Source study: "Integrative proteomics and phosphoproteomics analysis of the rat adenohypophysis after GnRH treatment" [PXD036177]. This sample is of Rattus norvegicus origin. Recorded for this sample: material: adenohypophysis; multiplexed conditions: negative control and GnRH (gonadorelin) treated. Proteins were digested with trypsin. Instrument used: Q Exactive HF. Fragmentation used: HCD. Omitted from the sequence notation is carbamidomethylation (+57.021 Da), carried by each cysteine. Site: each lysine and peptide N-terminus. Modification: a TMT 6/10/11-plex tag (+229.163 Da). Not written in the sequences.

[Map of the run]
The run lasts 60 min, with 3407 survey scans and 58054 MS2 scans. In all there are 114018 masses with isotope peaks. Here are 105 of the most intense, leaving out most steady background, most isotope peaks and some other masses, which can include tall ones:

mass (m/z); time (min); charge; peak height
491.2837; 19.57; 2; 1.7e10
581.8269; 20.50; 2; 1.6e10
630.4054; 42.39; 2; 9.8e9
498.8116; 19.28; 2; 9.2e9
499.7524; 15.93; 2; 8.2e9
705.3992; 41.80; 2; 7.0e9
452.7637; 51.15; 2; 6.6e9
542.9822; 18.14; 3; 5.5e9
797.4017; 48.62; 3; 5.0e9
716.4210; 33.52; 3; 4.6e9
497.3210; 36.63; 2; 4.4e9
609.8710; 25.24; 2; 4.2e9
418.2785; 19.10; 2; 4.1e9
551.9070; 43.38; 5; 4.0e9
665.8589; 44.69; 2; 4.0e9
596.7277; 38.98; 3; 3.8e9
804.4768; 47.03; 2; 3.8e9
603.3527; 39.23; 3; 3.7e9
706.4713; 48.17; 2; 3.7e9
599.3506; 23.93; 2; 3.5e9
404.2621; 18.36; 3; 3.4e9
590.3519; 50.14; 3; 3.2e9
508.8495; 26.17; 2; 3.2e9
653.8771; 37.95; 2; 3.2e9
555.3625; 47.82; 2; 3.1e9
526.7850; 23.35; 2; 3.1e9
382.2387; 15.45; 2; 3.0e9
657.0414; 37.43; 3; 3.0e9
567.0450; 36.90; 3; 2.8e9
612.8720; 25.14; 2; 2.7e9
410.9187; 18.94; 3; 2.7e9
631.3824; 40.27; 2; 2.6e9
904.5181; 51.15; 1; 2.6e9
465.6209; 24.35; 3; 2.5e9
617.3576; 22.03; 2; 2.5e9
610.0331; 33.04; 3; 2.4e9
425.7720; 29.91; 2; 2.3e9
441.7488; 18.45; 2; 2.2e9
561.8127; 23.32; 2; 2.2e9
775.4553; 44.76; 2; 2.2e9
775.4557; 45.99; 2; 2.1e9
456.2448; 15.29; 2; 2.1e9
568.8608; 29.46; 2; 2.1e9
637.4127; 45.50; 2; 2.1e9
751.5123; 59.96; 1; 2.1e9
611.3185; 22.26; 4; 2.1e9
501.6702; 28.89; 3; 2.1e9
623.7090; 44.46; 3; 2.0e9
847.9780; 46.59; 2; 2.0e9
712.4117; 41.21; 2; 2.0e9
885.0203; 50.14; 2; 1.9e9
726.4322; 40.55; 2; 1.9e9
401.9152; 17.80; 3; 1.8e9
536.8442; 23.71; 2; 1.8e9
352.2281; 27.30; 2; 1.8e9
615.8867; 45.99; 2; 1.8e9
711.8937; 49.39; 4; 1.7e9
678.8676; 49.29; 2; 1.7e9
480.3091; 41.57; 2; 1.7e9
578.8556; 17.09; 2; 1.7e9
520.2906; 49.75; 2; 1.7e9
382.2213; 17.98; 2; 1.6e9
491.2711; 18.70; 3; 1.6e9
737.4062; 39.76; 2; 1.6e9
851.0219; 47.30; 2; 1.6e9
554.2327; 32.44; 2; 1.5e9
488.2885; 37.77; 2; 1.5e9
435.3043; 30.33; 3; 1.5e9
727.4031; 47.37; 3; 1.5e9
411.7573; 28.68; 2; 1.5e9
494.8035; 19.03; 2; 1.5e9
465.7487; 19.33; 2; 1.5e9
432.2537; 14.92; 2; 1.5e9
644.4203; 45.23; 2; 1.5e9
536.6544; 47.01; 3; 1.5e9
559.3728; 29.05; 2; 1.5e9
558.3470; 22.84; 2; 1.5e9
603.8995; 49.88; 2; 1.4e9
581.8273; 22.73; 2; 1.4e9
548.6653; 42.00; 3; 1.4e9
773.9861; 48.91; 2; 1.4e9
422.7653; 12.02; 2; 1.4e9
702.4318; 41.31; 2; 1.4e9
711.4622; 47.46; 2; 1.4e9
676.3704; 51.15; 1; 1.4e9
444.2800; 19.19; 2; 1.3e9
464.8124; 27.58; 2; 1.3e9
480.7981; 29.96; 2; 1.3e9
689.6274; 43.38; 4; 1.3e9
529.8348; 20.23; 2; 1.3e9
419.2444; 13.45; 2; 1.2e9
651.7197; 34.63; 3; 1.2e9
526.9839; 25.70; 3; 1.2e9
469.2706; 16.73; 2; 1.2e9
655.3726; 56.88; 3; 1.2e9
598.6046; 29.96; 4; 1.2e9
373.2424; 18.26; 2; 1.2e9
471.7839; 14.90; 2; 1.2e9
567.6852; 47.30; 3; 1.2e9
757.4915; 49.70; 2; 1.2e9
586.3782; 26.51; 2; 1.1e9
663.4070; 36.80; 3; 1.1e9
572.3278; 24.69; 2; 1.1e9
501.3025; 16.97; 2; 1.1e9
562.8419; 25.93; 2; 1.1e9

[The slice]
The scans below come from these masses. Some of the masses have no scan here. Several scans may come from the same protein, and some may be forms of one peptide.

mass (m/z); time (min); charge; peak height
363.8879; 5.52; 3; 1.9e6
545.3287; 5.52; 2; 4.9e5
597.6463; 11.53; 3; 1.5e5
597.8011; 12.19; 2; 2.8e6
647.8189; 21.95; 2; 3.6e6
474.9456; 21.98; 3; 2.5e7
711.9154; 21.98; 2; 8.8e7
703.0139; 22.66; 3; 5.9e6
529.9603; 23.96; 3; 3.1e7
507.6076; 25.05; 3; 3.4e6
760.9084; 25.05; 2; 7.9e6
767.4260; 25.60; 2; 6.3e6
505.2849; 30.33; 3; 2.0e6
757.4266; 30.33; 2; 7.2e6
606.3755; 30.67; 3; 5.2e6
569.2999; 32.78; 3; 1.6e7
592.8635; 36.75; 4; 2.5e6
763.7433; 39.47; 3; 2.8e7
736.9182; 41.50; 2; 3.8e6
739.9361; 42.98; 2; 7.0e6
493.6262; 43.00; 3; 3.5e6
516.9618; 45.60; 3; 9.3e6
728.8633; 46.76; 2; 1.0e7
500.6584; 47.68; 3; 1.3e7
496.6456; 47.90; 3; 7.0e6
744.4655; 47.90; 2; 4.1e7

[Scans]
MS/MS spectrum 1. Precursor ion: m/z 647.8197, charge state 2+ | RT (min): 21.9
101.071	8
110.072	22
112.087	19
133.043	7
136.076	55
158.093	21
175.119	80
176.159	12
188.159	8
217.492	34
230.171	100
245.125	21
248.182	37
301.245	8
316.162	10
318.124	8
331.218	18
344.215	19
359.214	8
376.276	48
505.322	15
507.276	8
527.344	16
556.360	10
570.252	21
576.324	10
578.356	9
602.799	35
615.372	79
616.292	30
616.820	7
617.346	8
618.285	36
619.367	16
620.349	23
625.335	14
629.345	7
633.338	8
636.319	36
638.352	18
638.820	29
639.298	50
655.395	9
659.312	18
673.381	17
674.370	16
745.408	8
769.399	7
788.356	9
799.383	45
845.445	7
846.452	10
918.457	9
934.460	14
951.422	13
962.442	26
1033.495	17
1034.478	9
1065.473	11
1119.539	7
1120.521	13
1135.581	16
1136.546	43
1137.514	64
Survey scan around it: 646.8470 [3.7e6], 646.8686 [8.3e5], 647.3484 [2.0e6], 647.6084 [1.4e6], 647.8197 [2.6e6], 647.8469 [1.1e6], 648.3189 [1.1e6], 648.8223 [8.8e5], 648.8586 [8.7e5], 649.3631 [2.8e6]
Possible peptides:
1) NYEYYASR 0.99
Source protein: 3'(2'),5'-bisphosphate nucleotidase 1 (Bpnt1, Q9Z1N4)
Peaks accounted for: immonium R-17 112.09, immonium Y 136.08, y1-17 158.09, y1 175.12, whole tag 230.17, y2-17 245.13, y3-17 316.16, b1 344.22, b2 507.28, b3 636.32, prec-18^2 638.82, prec-17^2 639.30, y5 659.31, y6 788.36, b4 799.38, y7 951.42, b5 962.44, b6 1033.50, b7 1120.52

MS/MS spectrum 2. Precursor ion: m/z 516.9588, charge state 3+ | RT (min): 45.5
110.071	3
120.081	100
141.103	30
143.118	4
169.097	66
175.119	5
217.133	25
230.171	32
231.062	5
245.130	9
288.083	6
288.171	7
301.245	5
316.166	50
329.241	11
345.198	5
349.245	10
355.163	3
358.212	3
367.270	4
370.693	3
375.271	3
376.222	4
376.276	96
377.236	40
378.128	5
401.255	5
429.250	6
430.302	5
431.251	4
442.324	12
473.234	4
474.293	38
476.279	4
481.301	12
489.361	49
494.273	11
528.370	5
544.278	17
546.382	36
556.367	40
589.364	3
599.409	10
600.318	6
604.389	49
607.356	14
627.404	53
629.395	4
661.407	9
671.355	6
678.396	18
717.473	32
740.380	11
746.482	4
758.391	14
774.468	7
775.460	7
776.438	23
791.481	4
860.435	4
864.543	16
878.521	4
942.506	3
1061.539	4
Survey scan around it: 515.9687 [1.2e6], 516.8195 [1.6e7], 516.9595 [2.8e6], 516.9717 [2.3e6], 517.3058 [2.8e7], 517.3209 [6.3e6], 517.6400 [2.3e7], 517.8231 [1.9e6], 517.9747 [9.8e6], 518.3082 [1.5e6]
Possible peptides:
1) DPTGASIALFTAR 0.99
Source protein: Tyrosine-protein phosphatase non-receptor type 9 (Ptpn9, Q641Z2)
Peaks accounted for: immonium F 120.08, y1 175.12, whole tag 230.17, b1 345.20, y8-17^2 431.25, y4 494.27, b4 600.32, y5 607.36, b5 671.36, y6 678.40, b6-18 740.38, b6 758.39, y7 791.48, y8 878.52, b8 942.51
Further peaks fit a co-eluting peptide: VINAFDDGLK/3 at m/z 517.31, with y1 376.28, b2 442.32, y2 489.36, y3 546.38, b3 556.37, b4 627.40, y4 661.41, b5 774.47, y5 776.44

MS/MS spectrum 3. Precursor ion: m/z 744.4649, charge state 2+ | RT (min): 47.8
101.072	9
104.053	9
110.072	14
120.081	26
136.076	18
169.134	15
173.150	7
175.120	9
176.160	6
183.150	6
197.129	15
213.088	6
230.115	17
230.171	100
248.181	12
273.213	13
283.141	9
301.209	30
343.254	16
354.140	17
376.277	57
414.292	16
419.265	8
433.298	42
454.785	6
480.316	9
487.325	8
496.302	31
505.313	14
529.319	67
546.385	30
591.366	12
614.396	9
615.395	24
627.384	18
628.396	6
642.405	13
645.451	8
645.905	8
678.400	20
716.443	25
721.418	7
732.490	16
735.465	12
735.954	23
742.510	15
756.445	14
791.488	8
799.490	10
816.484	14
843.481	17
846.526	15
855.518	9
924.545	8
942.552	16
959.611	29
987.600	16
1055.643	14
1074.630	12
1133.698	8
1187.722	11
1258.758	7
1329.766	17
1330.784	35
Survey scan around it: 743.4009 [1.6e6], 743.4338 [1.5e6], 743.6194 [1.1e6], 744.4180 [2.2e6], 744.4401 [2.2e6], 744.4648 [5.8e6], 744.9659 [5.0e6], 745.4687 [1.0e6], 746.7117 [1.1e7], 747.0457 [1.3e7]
Possible peptides:
1) ALDLNSVLGK 0.99
Source protein: Aminoacyl tRNA synthase complex-interacting multifunctional protein 2 (Aimp2, Q32PX2)
Peaks accounted for: whole tag 230.17, a1 273.21, b1 301.21, y1 376.28, b2 414.29, y2 433.30, b3 529.32, y3 546.39, b4 642.41, y4 645.45, y5 732.49, prec-18^2 735.47, prec-17^2 735.95, b5 756.45, b6 843.48, y6 846.53, b7-18 924.55, b7 942.55, y7 959.61, b8 1055.64, y8 1074.63, y9 1187.72

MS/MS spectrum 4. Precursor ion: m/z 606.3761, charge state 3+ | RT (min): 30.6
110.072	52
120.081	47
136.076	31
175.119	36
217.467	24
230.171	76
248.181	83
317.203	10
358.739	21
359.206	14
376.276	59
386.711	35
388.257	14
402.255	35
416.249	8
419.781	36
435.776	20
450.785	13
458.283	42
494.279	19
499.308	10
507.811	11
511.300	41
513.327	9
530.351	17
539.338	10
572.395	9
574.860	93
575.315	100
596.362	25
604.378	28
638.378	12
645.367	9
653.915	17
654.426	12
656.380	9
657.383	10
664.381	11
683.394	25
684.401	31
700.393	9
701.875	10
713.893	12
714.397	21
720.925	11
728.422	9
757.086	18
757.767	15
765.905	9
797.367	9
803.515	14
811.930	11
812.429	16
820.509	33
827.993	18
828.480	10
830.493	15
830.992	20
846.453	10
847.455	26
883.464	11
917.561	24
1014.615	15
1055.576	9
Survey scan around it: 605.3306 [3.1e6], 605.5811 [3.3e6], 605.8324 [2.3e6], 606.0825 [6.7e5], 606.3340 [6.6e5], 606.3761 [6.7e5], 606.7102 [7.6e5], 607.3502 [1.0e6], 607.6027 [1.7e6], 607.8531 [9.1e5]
Possible peptides:
1) KESPPPLVPPAAR 0.99
Source protein: Methylosome protein WDR77 (Wdr77, Q4QR85)
Peaks accounted for: y1 175.12, whole tag 230.17, b2^2 358.74, b3^2 402.26, b4^2 450.79, y5-17 494.28, b5^2 499.31, y10^2 507.81, y5 511.30, b7^2 604.38, b8^2 653.92, b3 803.52, y8 820.51, y9 917.56, y10 1014.62

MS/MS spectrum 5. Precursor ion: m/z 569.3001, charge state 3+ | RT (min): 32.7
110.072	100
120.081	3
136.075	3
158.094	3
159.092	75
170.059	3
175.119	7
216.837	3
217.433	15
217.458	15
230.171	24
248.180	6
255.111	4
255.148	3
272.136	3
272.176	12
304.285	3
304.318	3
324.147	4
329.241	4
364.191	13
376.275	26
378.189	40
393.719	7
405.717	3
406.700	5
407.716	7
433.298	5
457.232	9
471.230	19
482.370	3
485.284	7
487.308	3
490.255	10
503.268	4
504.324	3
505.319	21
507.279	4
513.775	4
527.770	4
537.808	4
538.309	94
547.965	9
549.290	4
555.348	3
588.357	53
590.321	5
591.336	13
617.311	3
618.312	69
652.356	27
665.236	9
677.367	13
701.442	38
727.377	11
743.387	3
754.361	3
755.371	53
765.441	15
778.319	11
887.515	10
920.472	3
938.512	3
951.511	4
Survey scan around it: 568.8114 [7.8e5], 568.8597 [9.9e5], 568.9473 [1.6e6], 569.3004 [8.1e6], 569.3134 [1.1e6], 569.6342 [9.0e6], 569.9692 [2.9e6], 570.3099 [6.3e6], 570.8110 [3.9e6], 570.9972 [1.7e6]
Possible peptides:
1) EMQHWIM[Oxidation]EK 0.99
Source protein: 45 kDa calcium-binding protein (Sdf4, Q91ZS3)
Peaks accounted for: immonium H 110.07, immonium W 159.09, whole tag 230.17, internal HW 324.15, y1 376.28, b4^2 378.19, b5^2 471.23, y2-18 487.31, b2 490.26, y2 505.32, b6^2 527.77, prec-64^3 547.97, y3-64 588.36, a3 590.32, b3 618.31, y3 652.36, y4-64 701.44, a4 727.38, b4 755.37, y4 765.44, y5-64 887.52, y5 951.51

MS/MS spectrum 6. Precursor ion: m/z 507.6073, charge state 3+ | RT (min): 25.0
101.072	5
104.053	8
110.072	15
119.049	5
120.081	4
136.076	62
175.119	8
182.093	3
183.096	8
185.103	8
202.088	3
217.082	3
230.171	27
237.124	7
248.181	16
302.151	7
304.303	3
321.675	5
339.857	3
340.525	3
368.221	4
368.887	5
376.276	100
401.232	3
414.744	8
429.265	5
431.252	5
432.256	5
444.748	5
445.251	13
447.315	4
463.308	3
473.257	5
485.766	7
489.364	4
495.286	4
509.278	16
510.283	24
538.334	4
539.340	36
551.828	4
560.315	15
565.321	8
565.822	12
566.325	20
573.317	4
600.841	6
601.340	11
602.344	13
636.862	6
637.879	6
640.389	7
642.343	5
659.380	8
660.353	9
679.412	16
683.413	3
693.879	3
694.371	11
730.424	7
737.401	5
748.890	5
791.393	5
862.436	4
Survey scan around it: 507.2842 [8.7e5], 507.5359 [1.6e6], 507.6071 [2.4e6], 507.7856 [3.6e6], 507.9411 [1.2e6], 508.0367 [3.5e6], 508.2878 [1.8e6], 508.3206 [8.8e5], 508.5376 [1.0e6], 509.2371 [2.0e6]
Possible peptides:
1) SQQSMAVGSLGAR 0.90
Source protein: Tyrosine-protein phosphatase non-receptor type 9 (Ptpn9, Q641Z2)
Peaks accounted for: immonium Q 101.07, immonium M 104.05, y1 175.12, whole tag 230.17, y6 560.32, b3 573.32, b4-18 642.34, y7 659.38, b4 660.35, y8 730.42, b5 791.39, b6 862.44

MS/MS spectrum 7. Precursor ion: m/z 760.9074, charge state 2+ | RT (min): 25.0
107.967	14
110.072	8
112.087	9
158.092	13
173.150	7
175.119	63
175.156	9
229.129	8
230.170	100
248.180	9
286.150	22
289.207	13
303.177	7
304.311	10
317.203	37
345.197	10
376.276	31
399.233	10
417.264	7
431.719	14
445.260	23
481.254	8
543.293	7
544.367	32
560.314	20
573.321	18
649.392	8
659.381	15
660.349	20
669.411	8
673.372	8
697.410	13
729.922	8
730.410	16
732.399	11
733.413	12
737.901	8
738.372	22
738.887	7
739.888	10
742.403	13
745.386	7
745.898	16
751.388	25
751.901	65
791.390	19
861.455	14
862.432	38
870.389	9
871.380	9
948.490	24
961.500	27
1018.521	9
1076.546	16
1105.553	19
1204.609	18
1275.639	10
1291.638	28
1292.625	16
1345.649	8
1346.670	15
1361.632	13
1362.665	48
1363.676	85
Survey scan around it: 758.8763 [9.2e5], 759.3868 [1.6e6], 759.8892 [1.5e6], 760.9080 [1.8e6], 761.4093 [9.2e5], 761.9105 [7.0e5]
The same neutral mass as scan 6, in a different charge state and at about the same time. Shared peaks include that scan's b3, b4, b5, b6, y1, y6, y7 and y8.
Possible peptides:
1) SQQSMAVGSLGAR 0.99
Source protein: Tyrosine-protein phosphatase non-receptor type 9 (Ptpn9, Q641Z2)
Peaks accounted for: immonium R-17 112.09, y1-17 158.09, y1 175.12, y2-17 229.13, whole tag 230.17, y3-17 286.15, a1 289.21, y3 303.18, b1 317.20, y4-17 399.23, a2 417.26, b2 445.26, y6-17 543.29, y6 560.31, b3 573.32, y7 659.38, b4 660.35, y8 730.41, prec-18^2 751.90, b5 791.39, y9 861.46, b6 862.43, y10 948.49, b7 961.50, b8 1018.52, y11 1076.55, b9 1105.55, y12 1204.61, b11 1275.64, b12 1346.67

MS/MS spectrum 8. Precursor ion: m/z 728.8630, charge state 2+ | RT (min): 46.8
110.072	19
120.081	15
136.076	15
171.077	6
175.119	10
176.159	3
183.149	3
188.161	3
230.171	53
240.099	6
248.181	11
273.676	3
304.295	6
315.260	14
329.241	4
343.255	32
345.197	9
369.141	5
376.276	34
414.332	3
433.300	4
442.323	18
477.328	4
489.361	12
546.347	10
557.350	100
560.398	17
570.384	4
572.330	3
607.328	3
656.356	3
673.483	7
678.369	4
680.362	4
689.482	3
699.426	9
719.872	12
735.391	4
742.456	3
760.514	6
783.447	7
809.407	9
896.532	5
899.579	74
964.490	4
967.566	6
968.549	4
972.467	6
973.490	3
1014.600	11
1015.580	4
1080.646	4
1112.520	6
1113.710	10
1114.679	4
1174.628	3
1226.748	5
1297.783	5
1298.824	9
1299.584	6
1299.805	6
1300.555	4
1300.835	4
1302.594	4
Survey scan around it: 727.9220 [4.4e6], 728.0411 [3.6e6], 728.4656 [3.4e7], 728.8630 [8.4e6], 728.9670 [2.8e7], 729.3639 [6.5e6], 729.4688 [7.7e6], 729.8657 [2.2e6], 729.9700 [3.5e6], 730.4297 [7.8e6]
Possible peptides:
1) DLGYMYFYR 0.90
Source protein: Ubiquitin carboxyl-terminal hydrolase (Usp13, D3ZDI9)
Peaks accounted for: immonium F 120.08, immonium Y 136.08, y1 175.12, whole tag 230.17, b1 345.20, b4 678.37, b5 809.41, b6 972.47, y8 1112.52
Further peaks fit a co-eluting peptide: IVDPEIALK/2 at m/z 728.47, with y1 376.28, b2 442.32, y2 489.36, b3 557.35, y3 560.40, y4 673.48, b5 783.45, b6 896.53, y6 899.58, b7 967.57, y7 1014.60, b8 1080.65

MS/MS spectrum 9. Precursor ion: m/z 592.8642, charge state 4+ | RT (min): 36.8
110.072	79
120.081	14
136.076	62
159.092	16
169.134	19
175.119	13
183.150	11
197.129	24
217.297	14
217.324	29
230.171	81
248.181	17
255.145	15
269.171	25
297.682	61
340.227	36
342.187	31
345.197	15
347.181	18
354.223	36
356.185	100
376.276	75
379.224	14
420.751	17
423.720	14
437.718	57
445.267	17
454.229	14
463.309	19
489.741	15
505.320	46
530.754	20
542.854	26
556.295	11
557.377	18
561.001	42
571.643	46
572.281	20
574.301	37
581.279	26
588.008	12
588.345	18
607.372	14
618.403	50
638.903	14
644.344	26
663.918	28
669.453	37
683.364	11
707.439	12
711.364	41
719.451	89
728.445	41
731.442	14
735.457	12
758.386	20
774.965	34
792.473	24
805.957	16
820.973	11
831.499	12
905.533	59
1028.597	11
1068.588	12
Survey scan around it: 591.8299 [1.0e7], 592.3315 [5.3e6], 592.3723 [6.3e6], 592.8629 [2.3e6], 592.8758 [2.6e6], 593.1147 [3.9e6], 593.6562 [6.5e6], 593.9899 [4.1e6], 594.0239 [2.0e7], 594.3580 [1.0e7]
Possible peptides:
1) LGHGLLSGQYSKPPVK 0.99
Source protein: Ubiquitin carboxyl-terminal hydrolase (Usp13, D3ZDI9)
Peaks accounted for: immonium H 110.07, immonium Y 136.08, whole tag 230.17, b3^2 269.17, b4^2 297.68, b5^2 354.22, y1 376.28, y6^2 557.38, y7^2 638.90, y4 669.45, b5 707.44, y9^2 731.44, y10^2 774.97, y11^2 831.50

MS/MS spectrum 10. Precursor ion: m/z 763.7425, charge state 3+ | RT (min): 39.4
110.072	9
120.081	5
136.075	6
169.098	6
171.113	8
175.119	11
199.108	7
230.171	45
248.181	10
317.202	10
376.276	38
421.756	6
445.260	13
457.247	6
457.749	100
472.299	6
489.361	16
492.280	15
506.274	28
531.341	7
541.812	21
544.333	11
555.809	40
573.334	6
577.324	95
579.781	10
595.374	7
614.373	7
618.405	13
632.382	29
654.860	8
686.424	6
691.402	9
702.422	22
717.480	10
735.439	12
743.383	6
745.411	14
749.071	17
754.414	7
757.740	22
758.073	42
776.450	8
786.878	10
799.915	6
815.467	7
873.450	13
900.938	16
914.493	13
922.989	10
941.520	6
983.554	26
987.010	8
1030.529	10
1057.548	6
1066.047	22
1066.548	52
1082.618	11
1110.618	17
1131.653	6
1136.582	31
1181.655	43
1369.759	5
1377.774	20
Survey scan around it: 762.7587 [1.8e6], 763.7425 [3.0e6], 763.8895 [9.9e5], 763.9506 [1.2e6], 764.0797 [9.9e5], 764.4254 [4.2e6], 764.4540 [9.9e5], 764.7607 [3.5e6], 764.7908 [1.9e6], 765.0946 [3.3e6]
Possible peptides:
1) SQVFSTAADGQTQVEIK with a sodium ion in place of a proton (+21.982 Da) (unlocalised) 0.90
Source protein: Stress-70 protein, mitochondrial (Hspa9, P48721)
Peaks accounted for: immonium F 120.08, whole tag 230.17, b1 317.20, y1 376.28, b2 445.26, y2 489.36, b3 544.33, y3 618.41, b4 691.40, y4 717.48, prec-18^3 757.74, prec-17^3 758.07, y13^2 799.92, y14^2 873.45, y15^2 922.99, y16^2 987.01, y8 1131.65

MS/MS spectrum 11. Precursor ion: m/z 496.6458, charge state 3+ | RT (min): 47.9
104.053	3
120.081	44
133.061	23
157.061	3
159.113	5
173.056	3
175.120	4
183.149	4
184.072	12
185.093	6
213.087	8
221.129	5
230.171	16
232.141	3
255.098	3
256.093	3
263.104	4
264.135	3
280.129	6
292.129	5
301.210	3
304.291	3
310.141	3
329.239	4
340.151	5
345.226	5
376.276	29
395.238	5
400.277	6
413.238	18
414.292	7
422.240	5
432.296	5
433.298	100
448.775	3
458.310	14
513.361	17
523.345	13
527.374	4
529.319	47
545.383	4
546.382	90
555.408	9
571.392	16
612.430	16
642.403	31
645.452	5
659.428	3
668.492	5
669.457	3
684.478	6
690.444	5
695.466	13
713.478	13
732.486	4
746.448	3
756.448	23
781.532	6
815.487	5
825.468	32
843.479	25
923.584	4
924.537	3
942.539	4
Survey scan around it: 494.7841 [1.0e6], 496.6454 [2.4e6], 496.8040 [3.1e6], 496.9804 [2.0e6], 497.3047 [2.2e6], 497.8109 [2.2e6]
Same neutral mass as scan 3, in a different charge state and at about the same time. Shared peaks include scan 3's b5, b6, b7, y1, y2, y3, y4 and y5.
Possible peptides:
1) ALDLNSVLGK 0.99
Source protein: Aminoacyl tRNA synthase complex-interacting multifunctional protein 2 (Aimp2, Q32PX2)
Peaks accounted for: whole tag 230.17, b1 301.21, y1 376.28, b2 414.29, y2 433.30, b3 529.32, y3 546.38, b4 642.40, y4 645.45, y5 732.49, b5 756.45, a6 815.49, b6-18 825.47, b6 843.48, b7-18 924.54, b7 942.54

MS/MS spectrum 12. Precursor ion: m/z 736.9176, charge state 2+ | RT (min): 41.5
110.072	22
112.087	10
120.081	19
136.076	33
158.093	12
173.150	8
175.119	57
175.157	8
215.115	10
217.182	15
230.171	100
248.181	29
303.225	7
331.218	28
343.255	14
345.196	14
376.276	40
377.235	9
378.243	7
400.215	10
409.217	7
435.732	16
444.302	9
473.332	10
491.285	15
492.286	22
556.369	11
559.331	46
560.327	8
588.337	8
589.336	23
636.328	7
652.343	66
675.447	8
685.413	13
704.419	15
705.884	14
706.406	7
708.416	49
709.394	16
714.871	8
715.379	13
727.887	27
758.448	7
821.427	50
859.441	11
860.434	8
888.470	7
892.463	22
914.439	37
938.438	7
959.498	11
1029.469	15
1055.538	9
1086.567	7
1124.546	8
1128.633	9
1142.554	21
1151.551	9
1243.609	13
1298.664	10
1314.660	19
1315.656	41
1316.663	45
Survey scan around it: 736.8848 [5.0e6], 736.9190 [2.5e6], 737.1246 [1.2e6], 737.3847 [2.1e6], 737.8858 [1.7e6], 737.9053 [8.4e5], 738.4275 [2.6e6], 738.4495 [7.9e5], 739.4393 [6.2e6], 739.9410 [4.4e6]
Possible peptides:
1) DAGQ[Deamidated]ISGLNVLR 0.45
Source protein: Stress-70 protein, mitochondrial (Hspa9, P48721), if the peptide is right
Peaks accounted for: immonium R-17 112.09, y1-17 158.09, y1 175.12, whole tag 230.17, b1 345.20, b5 715.38, y7 758.45, b7 859.44, b9 1086.57, y11 1128.63

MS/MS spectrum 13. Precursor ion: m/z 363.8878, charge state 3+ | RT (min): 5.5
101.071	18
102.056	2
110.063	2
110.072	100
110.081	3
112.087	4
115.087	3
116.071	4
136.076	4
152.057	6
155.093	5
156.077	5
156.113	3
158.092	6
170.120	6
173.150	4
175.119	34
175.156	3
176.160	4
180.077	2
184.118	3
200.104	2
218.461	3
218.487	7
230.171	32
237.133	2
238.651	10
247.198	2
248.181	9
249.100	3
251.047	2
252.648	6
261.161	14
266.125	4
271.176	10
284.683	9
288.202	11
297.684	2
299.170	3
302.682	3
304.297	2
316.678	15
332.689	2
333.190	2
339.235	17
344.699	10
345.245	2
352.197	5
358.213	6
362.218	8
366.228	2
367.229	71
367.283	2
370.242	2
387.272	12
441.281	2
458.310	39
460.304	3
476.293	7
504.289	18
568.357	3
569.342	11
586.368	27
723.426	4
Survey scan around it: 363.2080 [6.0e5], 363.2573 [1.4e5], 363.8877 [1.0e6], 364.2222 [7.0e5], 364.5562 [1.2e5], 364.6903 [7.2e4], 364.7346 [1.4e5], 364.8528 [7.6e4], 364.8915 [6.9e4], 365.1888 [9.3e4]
Possible peptides:
1) HHQAVLR 0.99
Source protein: 2'-5'-oligoadenylate synthase-like protein 1 (Oasl, G3V645)
Peaks accounted for: immonium Q 101.07, immonium H 110.07, immonium R-17 112.09, y1-17 158.09, y1 175.12, b1^2 184.12, internal QA 200.10, whole tag 230.17, b2^2 252.65, internal HQ 266.13, y2-17 271.18, y2 288.20, internal QAV 299.17, b3^2 316.68, a1 339.24, b4^2 352.20, prec-17^3 358.21, y6^2 362.22, b1 367.23, y3-17 370.24, y3 387.27, y4-17 441.28, y4 458.31, a2 476.29, b2 504.29, y5-17 569.34, y5 586.37, y6 723.43

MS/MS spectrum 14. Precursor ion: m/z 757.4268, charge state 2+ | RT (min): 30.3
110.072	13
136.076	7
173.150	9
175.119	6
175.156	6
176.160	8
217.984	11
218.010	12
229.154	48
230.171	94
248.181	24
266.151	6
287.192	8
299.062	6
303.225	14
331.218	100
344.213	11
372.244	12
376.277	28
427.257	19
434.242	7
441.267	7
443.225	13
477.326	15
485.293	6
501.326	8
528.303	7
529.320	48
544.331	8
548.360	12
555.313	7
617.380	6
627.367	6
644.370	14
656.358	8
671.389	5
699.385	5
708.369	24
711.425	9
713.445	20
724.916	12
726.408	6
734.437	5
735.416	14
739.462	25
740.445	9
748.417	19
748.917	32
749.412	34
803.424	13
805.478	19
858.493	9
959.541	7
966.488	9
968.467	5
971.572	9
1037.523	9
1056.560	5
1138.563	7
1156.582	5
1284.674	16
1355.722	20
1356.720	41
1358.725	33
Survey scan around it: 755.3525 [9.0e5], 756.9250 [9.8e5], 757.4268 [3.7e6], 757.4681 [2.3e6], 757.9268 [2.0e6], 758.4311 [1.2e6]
Possible peptides:
1) PNNTFYATK 0.99
Source protein: Stress-70 protein, mitochondrial (Hspa9, P48721)
Peaks accounted for: immonium Y 136.08, whole tag 230.17, y1 376.28, b2 441.27, y2 477.33, y3 548.36, b3 555.31, b4 656.36, y4 711.43, prec-18^2 748.42, prec-17^2 748.92, prec-17^2 M+1 749.41, b5 803.42, y5 858.49, y6 959.54, b6 966.49, b7 1037.52, y7-17 1056.56, b8 1138.56

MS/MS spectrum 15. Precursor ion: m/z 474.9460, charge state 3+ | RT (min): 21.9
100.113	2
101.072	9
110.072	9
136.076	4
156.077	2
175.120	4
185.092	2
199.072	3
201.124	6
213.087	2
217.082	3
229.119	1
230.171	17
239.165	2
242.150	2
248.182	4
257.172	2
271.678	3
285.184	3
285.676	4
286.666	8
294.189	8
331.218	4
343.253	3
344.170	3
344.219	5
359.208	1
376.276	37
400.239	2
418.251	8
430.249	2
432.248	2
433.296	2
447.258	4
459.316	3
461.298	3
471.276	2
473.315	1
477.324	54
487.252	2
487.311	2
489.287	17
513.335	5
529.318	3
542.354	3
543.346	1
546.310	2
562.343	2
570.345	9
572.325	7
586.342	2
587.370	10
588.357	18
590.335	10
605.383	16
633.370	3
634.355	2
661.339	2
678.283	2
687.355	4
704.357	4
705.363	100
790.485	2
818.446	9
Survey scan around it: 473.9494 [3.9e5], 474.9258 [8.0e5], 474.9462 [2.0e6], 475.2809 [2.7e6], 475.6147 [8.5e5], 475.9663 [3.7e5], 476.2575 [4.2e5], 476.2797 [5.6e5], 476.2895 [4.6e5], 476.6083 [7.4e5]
Possible peptides:
1) TSATDLQTK 0.99
Source protein: 3'(2'),5'-bisphosphate nucleotidase 1 (Bpnt1, Q9Z1N4)
Peaks accounted for: immonium Q 101.07, internal TD-18 199.07, internal DL-28 201.12, internal TD 217.08, internal DL 229.12, whole tag 230.17, y2^2 239.17, internal LQ 242.15, y3-18^2 294.19, b1 331.22, y1 376.28, b2-18 400.24, b2 418.25, y2-18 459.32, b3-18 471.28, y2 477.32, b3 489.29, a4 562.34, b4-18 572.33, y3-18 587.37, y3-17 588.36, b4 590.34, y3 605.38, b5-18 687.36, b5 705.36, b6 818.45

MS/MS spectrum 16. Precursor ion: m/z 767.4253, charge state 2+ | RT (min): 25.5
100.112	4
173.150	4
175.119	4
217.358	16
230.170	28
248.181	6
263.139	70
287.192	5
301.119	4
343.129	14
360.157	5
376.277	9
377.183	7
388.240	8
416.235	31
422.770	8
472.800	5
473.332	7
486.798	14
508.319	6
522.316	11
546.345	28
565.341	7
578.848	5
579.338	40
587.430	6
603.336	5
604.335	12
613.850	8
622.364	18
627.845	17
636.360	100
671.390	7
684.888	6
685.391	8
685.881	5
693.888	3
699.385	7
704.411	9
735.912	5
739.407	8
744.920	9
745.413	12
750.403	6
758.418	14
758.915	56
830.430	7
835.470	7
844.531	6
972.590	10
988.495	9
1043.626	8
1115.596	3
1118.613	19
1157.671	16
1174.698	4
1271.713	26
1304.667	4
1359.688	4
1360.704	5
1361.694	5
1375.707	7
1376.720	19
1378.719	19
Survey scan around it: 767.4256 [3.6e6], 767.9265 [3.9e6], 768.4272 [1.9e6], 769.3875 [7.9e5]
Possible peptides:
1) GEP[Oxidation]GLMGTP[Oxidation]GK 0.35
Source protein: Collagen type IV alpha 6 chain (Col4a6, A0ABK0M462), if the peptide is right
Peaks accounted for: whole tag 230.17, b1 287.19, y1 376.28, a2 388.24, b2 416.24, y3 546.35, a5 671.39, b5 699.39, y5 704.41, prec-18^2 758.42, prec-17^2 758.92, b6 830.43, y6 835.47, b8 988.50, y9 1118.61

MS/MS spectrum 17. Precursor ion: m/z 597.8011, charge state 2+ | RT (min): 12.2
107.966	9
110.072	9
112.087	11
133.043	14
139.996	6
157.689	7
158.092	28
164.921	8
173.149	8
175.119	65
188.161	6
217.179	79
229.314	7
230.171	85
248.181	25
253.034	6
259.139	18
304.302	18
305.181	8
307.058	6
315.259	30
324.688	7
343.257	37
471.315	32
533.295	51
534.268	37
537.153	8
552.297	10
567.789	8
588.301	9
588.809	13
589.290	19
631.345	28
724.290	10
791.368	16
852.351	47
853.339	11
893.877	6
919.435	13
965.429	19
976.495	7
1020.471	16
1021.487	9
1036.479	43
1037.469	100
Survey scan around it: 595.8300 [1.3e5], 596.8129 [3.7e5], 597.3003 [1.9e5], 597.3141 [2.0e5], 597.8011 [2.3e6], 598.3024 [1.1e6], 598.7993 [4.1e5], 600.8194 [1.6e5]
Possible peptides:
1) IQCCQTR 0.99
Source protein: Ubiquitin carboxyl-terminal hydrolase (Usp13, D3ZDI9)
Peaks accounted for: immonium R-17 112.09, immonium C(cam) 133.04, y1-17 158.09, y1 175.12, whole tag 230.17, y2-17 259.14, a1 315.26, b1 343.26, b2 471.32, prec-17^2 589.29, b3 631.35, y5 724.29, b4 791.37, y6 852.35, b5 919.44, b6 1020.47

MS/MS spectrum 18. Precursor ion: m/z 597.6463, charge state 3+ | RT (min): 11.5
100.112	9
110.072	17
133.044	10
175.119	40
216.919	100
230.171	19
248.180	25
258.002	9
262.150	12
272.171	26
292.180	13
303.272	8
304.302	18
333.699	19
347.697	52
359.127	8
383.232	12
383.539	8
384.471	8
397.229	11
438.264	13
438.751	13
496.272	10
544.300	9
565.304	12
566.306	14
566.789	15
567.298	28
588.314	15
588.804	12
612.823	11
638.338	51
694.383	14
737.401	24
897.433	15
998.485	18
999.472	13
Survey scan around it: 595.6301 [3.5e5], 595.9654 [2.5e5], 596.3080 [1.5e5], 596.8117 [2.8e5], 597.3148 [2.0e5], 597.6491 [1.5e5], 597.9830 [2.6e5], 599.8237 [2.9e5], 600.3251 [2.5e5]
Possible peptides:
1) AHAGQVTCVAASPHR 0.99
Source protein: Methylosome protein WDR77 (Wdr77, Q4QR85)
Peaks accounted for: immonium H 110.07, immonium C(cam) 133.04, y1 175.12, whole tag 230.17, b5^2 347.70, b6^2 397.23, b2 438.26, b7-18^2 438.75, y4 496.27, y5 567.30, b10^2 612.82, y6 638.34, b5 694.38, y7 737.40, y8 897.43, y9 998.49

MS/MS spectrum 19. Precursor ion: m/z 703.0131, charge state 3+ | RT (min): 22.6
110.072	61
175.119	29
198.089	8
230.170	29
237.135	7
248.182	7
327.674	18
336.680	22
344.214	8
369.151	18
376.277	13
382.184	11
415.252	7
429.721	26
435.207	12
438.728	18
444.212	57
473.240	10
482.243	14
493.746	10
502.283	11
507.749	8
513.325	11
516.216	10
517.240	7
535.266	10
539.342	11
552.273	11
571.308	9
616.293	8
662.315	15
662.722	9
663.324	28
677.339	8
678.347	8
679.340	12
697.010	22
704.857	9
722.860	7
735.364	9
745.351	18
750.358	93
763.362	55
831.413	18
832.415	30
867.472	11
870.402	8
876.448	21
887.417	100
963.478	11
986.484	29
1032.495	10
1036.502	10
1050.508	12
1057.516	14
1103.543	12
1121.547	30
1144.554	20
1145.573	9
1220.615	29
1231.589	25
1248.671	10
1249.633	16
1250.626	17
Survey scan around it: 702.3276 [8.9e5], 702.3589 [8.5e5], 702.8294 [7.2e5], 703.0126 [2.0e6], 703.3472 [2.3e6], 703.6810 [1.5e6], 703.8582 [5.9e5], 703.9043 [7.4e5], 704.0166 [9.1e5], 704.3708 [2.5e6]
Possible peptides:
1) NASCTLSSAVHSQCVTR 0.99
Source protein: Methylosome protein WDR77 (Wdr77, Q4QR85)
Peaks accounted for: immonium H 110.07, y1 175.12, whole tag 230.17, internal VH 237.14, b1 344.21, b2 415.25, y7-18^2 435.21, y7^2 444.21, y8^2 493.75, b3 502.28, y4 535.27, y11^2 616.29, b4 662.32, y5 663.32, b11^2 679.34, prec-18^3 697.01, b12^2 722.86, a5 735.36, b5-18 745.35, y6 750.36, b5 763.36, b6 876.45, y7 887.42, b7 963.48, y8 986.48, b8-18 1032.50, b8 1050.51, y9 1057.52, b9-18 1103.54, b9 1121.55, y10 1144.55, b10 1220.62, y11 1231.59

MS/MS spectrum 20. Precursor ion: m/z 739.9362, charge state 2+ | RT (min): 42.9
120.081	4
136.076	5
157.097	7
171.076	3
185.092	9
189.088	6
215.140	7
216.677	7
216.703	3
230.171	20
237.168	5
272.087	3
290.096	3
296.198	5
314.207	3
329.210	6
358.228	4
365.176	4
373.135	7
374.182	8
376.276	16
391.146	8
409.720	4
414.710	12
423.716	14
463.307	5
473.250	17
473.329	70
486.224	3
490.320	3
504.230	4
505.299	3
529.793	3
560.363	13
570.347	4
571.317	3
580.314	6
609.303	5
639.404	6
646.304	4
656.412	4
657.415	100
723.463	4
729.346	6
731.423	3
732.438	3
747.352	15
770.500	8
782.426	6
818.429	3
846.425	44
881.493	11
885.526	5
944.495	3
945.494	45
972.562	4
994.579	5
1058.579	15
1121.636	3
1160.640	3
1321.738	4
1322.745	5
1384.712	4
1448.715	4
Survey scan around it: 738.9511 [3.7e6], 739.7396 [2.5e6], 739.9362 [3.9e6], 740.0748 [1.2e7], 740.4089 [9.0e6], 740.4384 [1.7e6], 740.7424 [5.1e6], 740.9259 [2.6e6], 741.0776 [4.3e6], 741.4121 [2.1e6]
Possible peptides:
1) QFLEEINK 0.90
Source protein: Tyrosine-protein phosphatase non-receptor type 9 (Ptpn9, Q641Z2)
Peaks accounted for: immonium F 120.08, whole tag 230.17, b1 358.23, y1 376.28, y2 490.32, b2 505.30, prec-17^2 731.42, y4 732.44, y7 1121.64

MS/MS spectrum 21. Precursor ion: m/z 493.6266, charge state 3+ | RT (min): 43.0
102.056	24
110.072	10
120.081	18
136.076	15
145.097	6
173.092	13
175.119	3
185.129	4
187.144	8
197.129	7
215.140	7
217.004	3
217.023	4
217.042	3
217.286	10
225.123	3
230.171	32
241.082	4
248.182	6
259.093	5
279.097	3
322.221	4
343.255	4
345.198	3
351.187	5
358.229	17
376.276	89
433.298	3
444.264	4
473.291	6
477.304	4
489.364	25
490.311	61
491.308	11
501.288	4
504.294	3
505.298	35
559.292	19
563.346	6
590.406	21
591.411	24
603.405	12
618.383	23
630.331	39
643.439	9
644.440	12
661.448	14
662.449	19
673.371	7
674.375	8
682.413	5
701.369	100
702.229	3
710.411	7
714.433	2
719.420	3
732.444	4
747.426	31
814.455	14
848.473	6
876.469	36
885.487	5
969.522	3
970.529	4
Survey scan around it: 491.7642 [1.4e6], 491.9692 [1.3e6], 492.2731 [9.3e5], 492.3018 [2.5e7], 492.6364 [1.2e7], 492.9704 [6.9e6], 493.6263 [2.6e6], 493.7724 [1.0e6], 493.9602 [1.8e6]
The same neutral mass as scan 20, at another charge and at about the same time. Recurring here: that scan's b1, b2, y1 and y4.
Possible peptides:
1) QFLEEINK 0.99
Source protein: Tyrosine-protein phosphatase non-receptor type 9 (Ptpn9, Q641Z2)
Peaks accounted for: immonium E 102.06, immonium F 120.08, whole tag 230.17, b1 358.23, y1 376.28, y2-17 473.29, a2 477.30, b2 505.30, y3 603.41, b3 618.38, y4-18 714.43, y4 732.44, b4 747.43, a5 848.47, b5 876.47

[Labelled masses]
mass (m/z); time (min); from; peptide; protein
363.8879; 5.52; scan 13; HHQAVLR; Oasl
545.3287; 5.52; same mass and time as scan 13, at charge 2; HHQAVLR; Oasl
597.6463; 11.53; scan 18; AHAGQVTCVAASPHR; Wdr77
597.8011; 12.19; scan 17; IQCCQTR; Usp13
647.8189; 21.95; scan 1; NYEYYASR; Bpnt1
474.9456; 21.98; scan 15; TSATDLQTK; Bpnt1
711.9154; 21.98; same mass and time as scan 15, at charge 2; TSATDLQTK; Bpnt1
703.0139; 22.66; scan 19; NASCTLSSAVHSQCVTR; Wdr77
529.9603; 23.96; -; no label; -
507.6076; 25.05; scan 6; SQQSMAVGSLGAR; Ptpn9
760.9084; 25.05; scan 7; SQQSMAVGSLGAR; Ptpn9
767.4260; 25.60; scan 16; GEP[Oxidation]GLMGTP[Oxidation]GK (only a guess); Col4a6, if the peptide is right
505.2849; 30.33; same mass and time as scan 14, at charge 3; PNNTFYATK; Hspa9
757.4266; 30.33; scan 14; PNNTFYATK; Hspa9
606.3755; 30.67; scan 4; KESPPPLVPPAAR; Wdr77
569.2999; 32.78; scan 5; EMQHWIM[Oxidation]EK; Sdf4
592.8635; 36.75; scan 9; LGHGLLSGQYSKPPVK; Usp13
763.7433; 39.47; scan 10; SQVFSTAADGQTQVEIK plus a sodium ion in place of a proton (+21.982 Da), site not determined; Hspa9
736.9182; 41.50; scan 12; DAGQ[Deamidated]ISGLNVLR (only a guess); Hspa9, if the peptide is right
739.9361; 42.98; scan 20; QFLEEINK; Ptpn9
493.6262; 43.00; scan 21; QFLEEINK; Ptpn9
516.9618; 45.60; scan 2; DPTGASIALFTAR; Ptpn9
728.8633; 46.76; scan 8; DLGYMYFYR; Usp13
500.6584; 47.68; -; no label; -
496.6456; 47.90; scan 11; ALDLNSVLGK; Aimp2
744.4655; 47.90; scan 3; ALDLNSVLGK; Aimp2

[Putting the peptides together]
- Scans 1 and 15: 2 peptides of 3'(2'),5'-bisphosphate nucleotidase 1 (Bpnt1, Q9Z1N4). These scans cover residues 41-49 and 290-297 of its 308 residues.
- Scans 2, 6, 7, 20 and 21: 3 peptides of Tyrosine-protein phosphatase non-receptor type 9 (Ptpn9, Q641Z2). These scans cover residues 25-32, 103-115 and 489-501 of its 593 residues.
- Scans 4, 18 and 19: 3 peptides of Methylosome protein WDR77 (Wdr77, Q4QR85). These scans cover residues 3-15, 165-179 and 244-260 of its 342 residues.
- Scans 8, 9 and 17: 3 peptides of Ubiquitin carboxyl-terminal hydrolase (Usp13, D3ZDI9). These scans cover residues 388-403, 479-485 and 846-854 of its 858 residues.
- Scans 10 and 14: 2 peptides of Stress-70 protein, mitochondrial (Hspa9, P48721). These scans cover residues 113-121 and 469-485 of its 679 residues. Scan 12 may belong here too.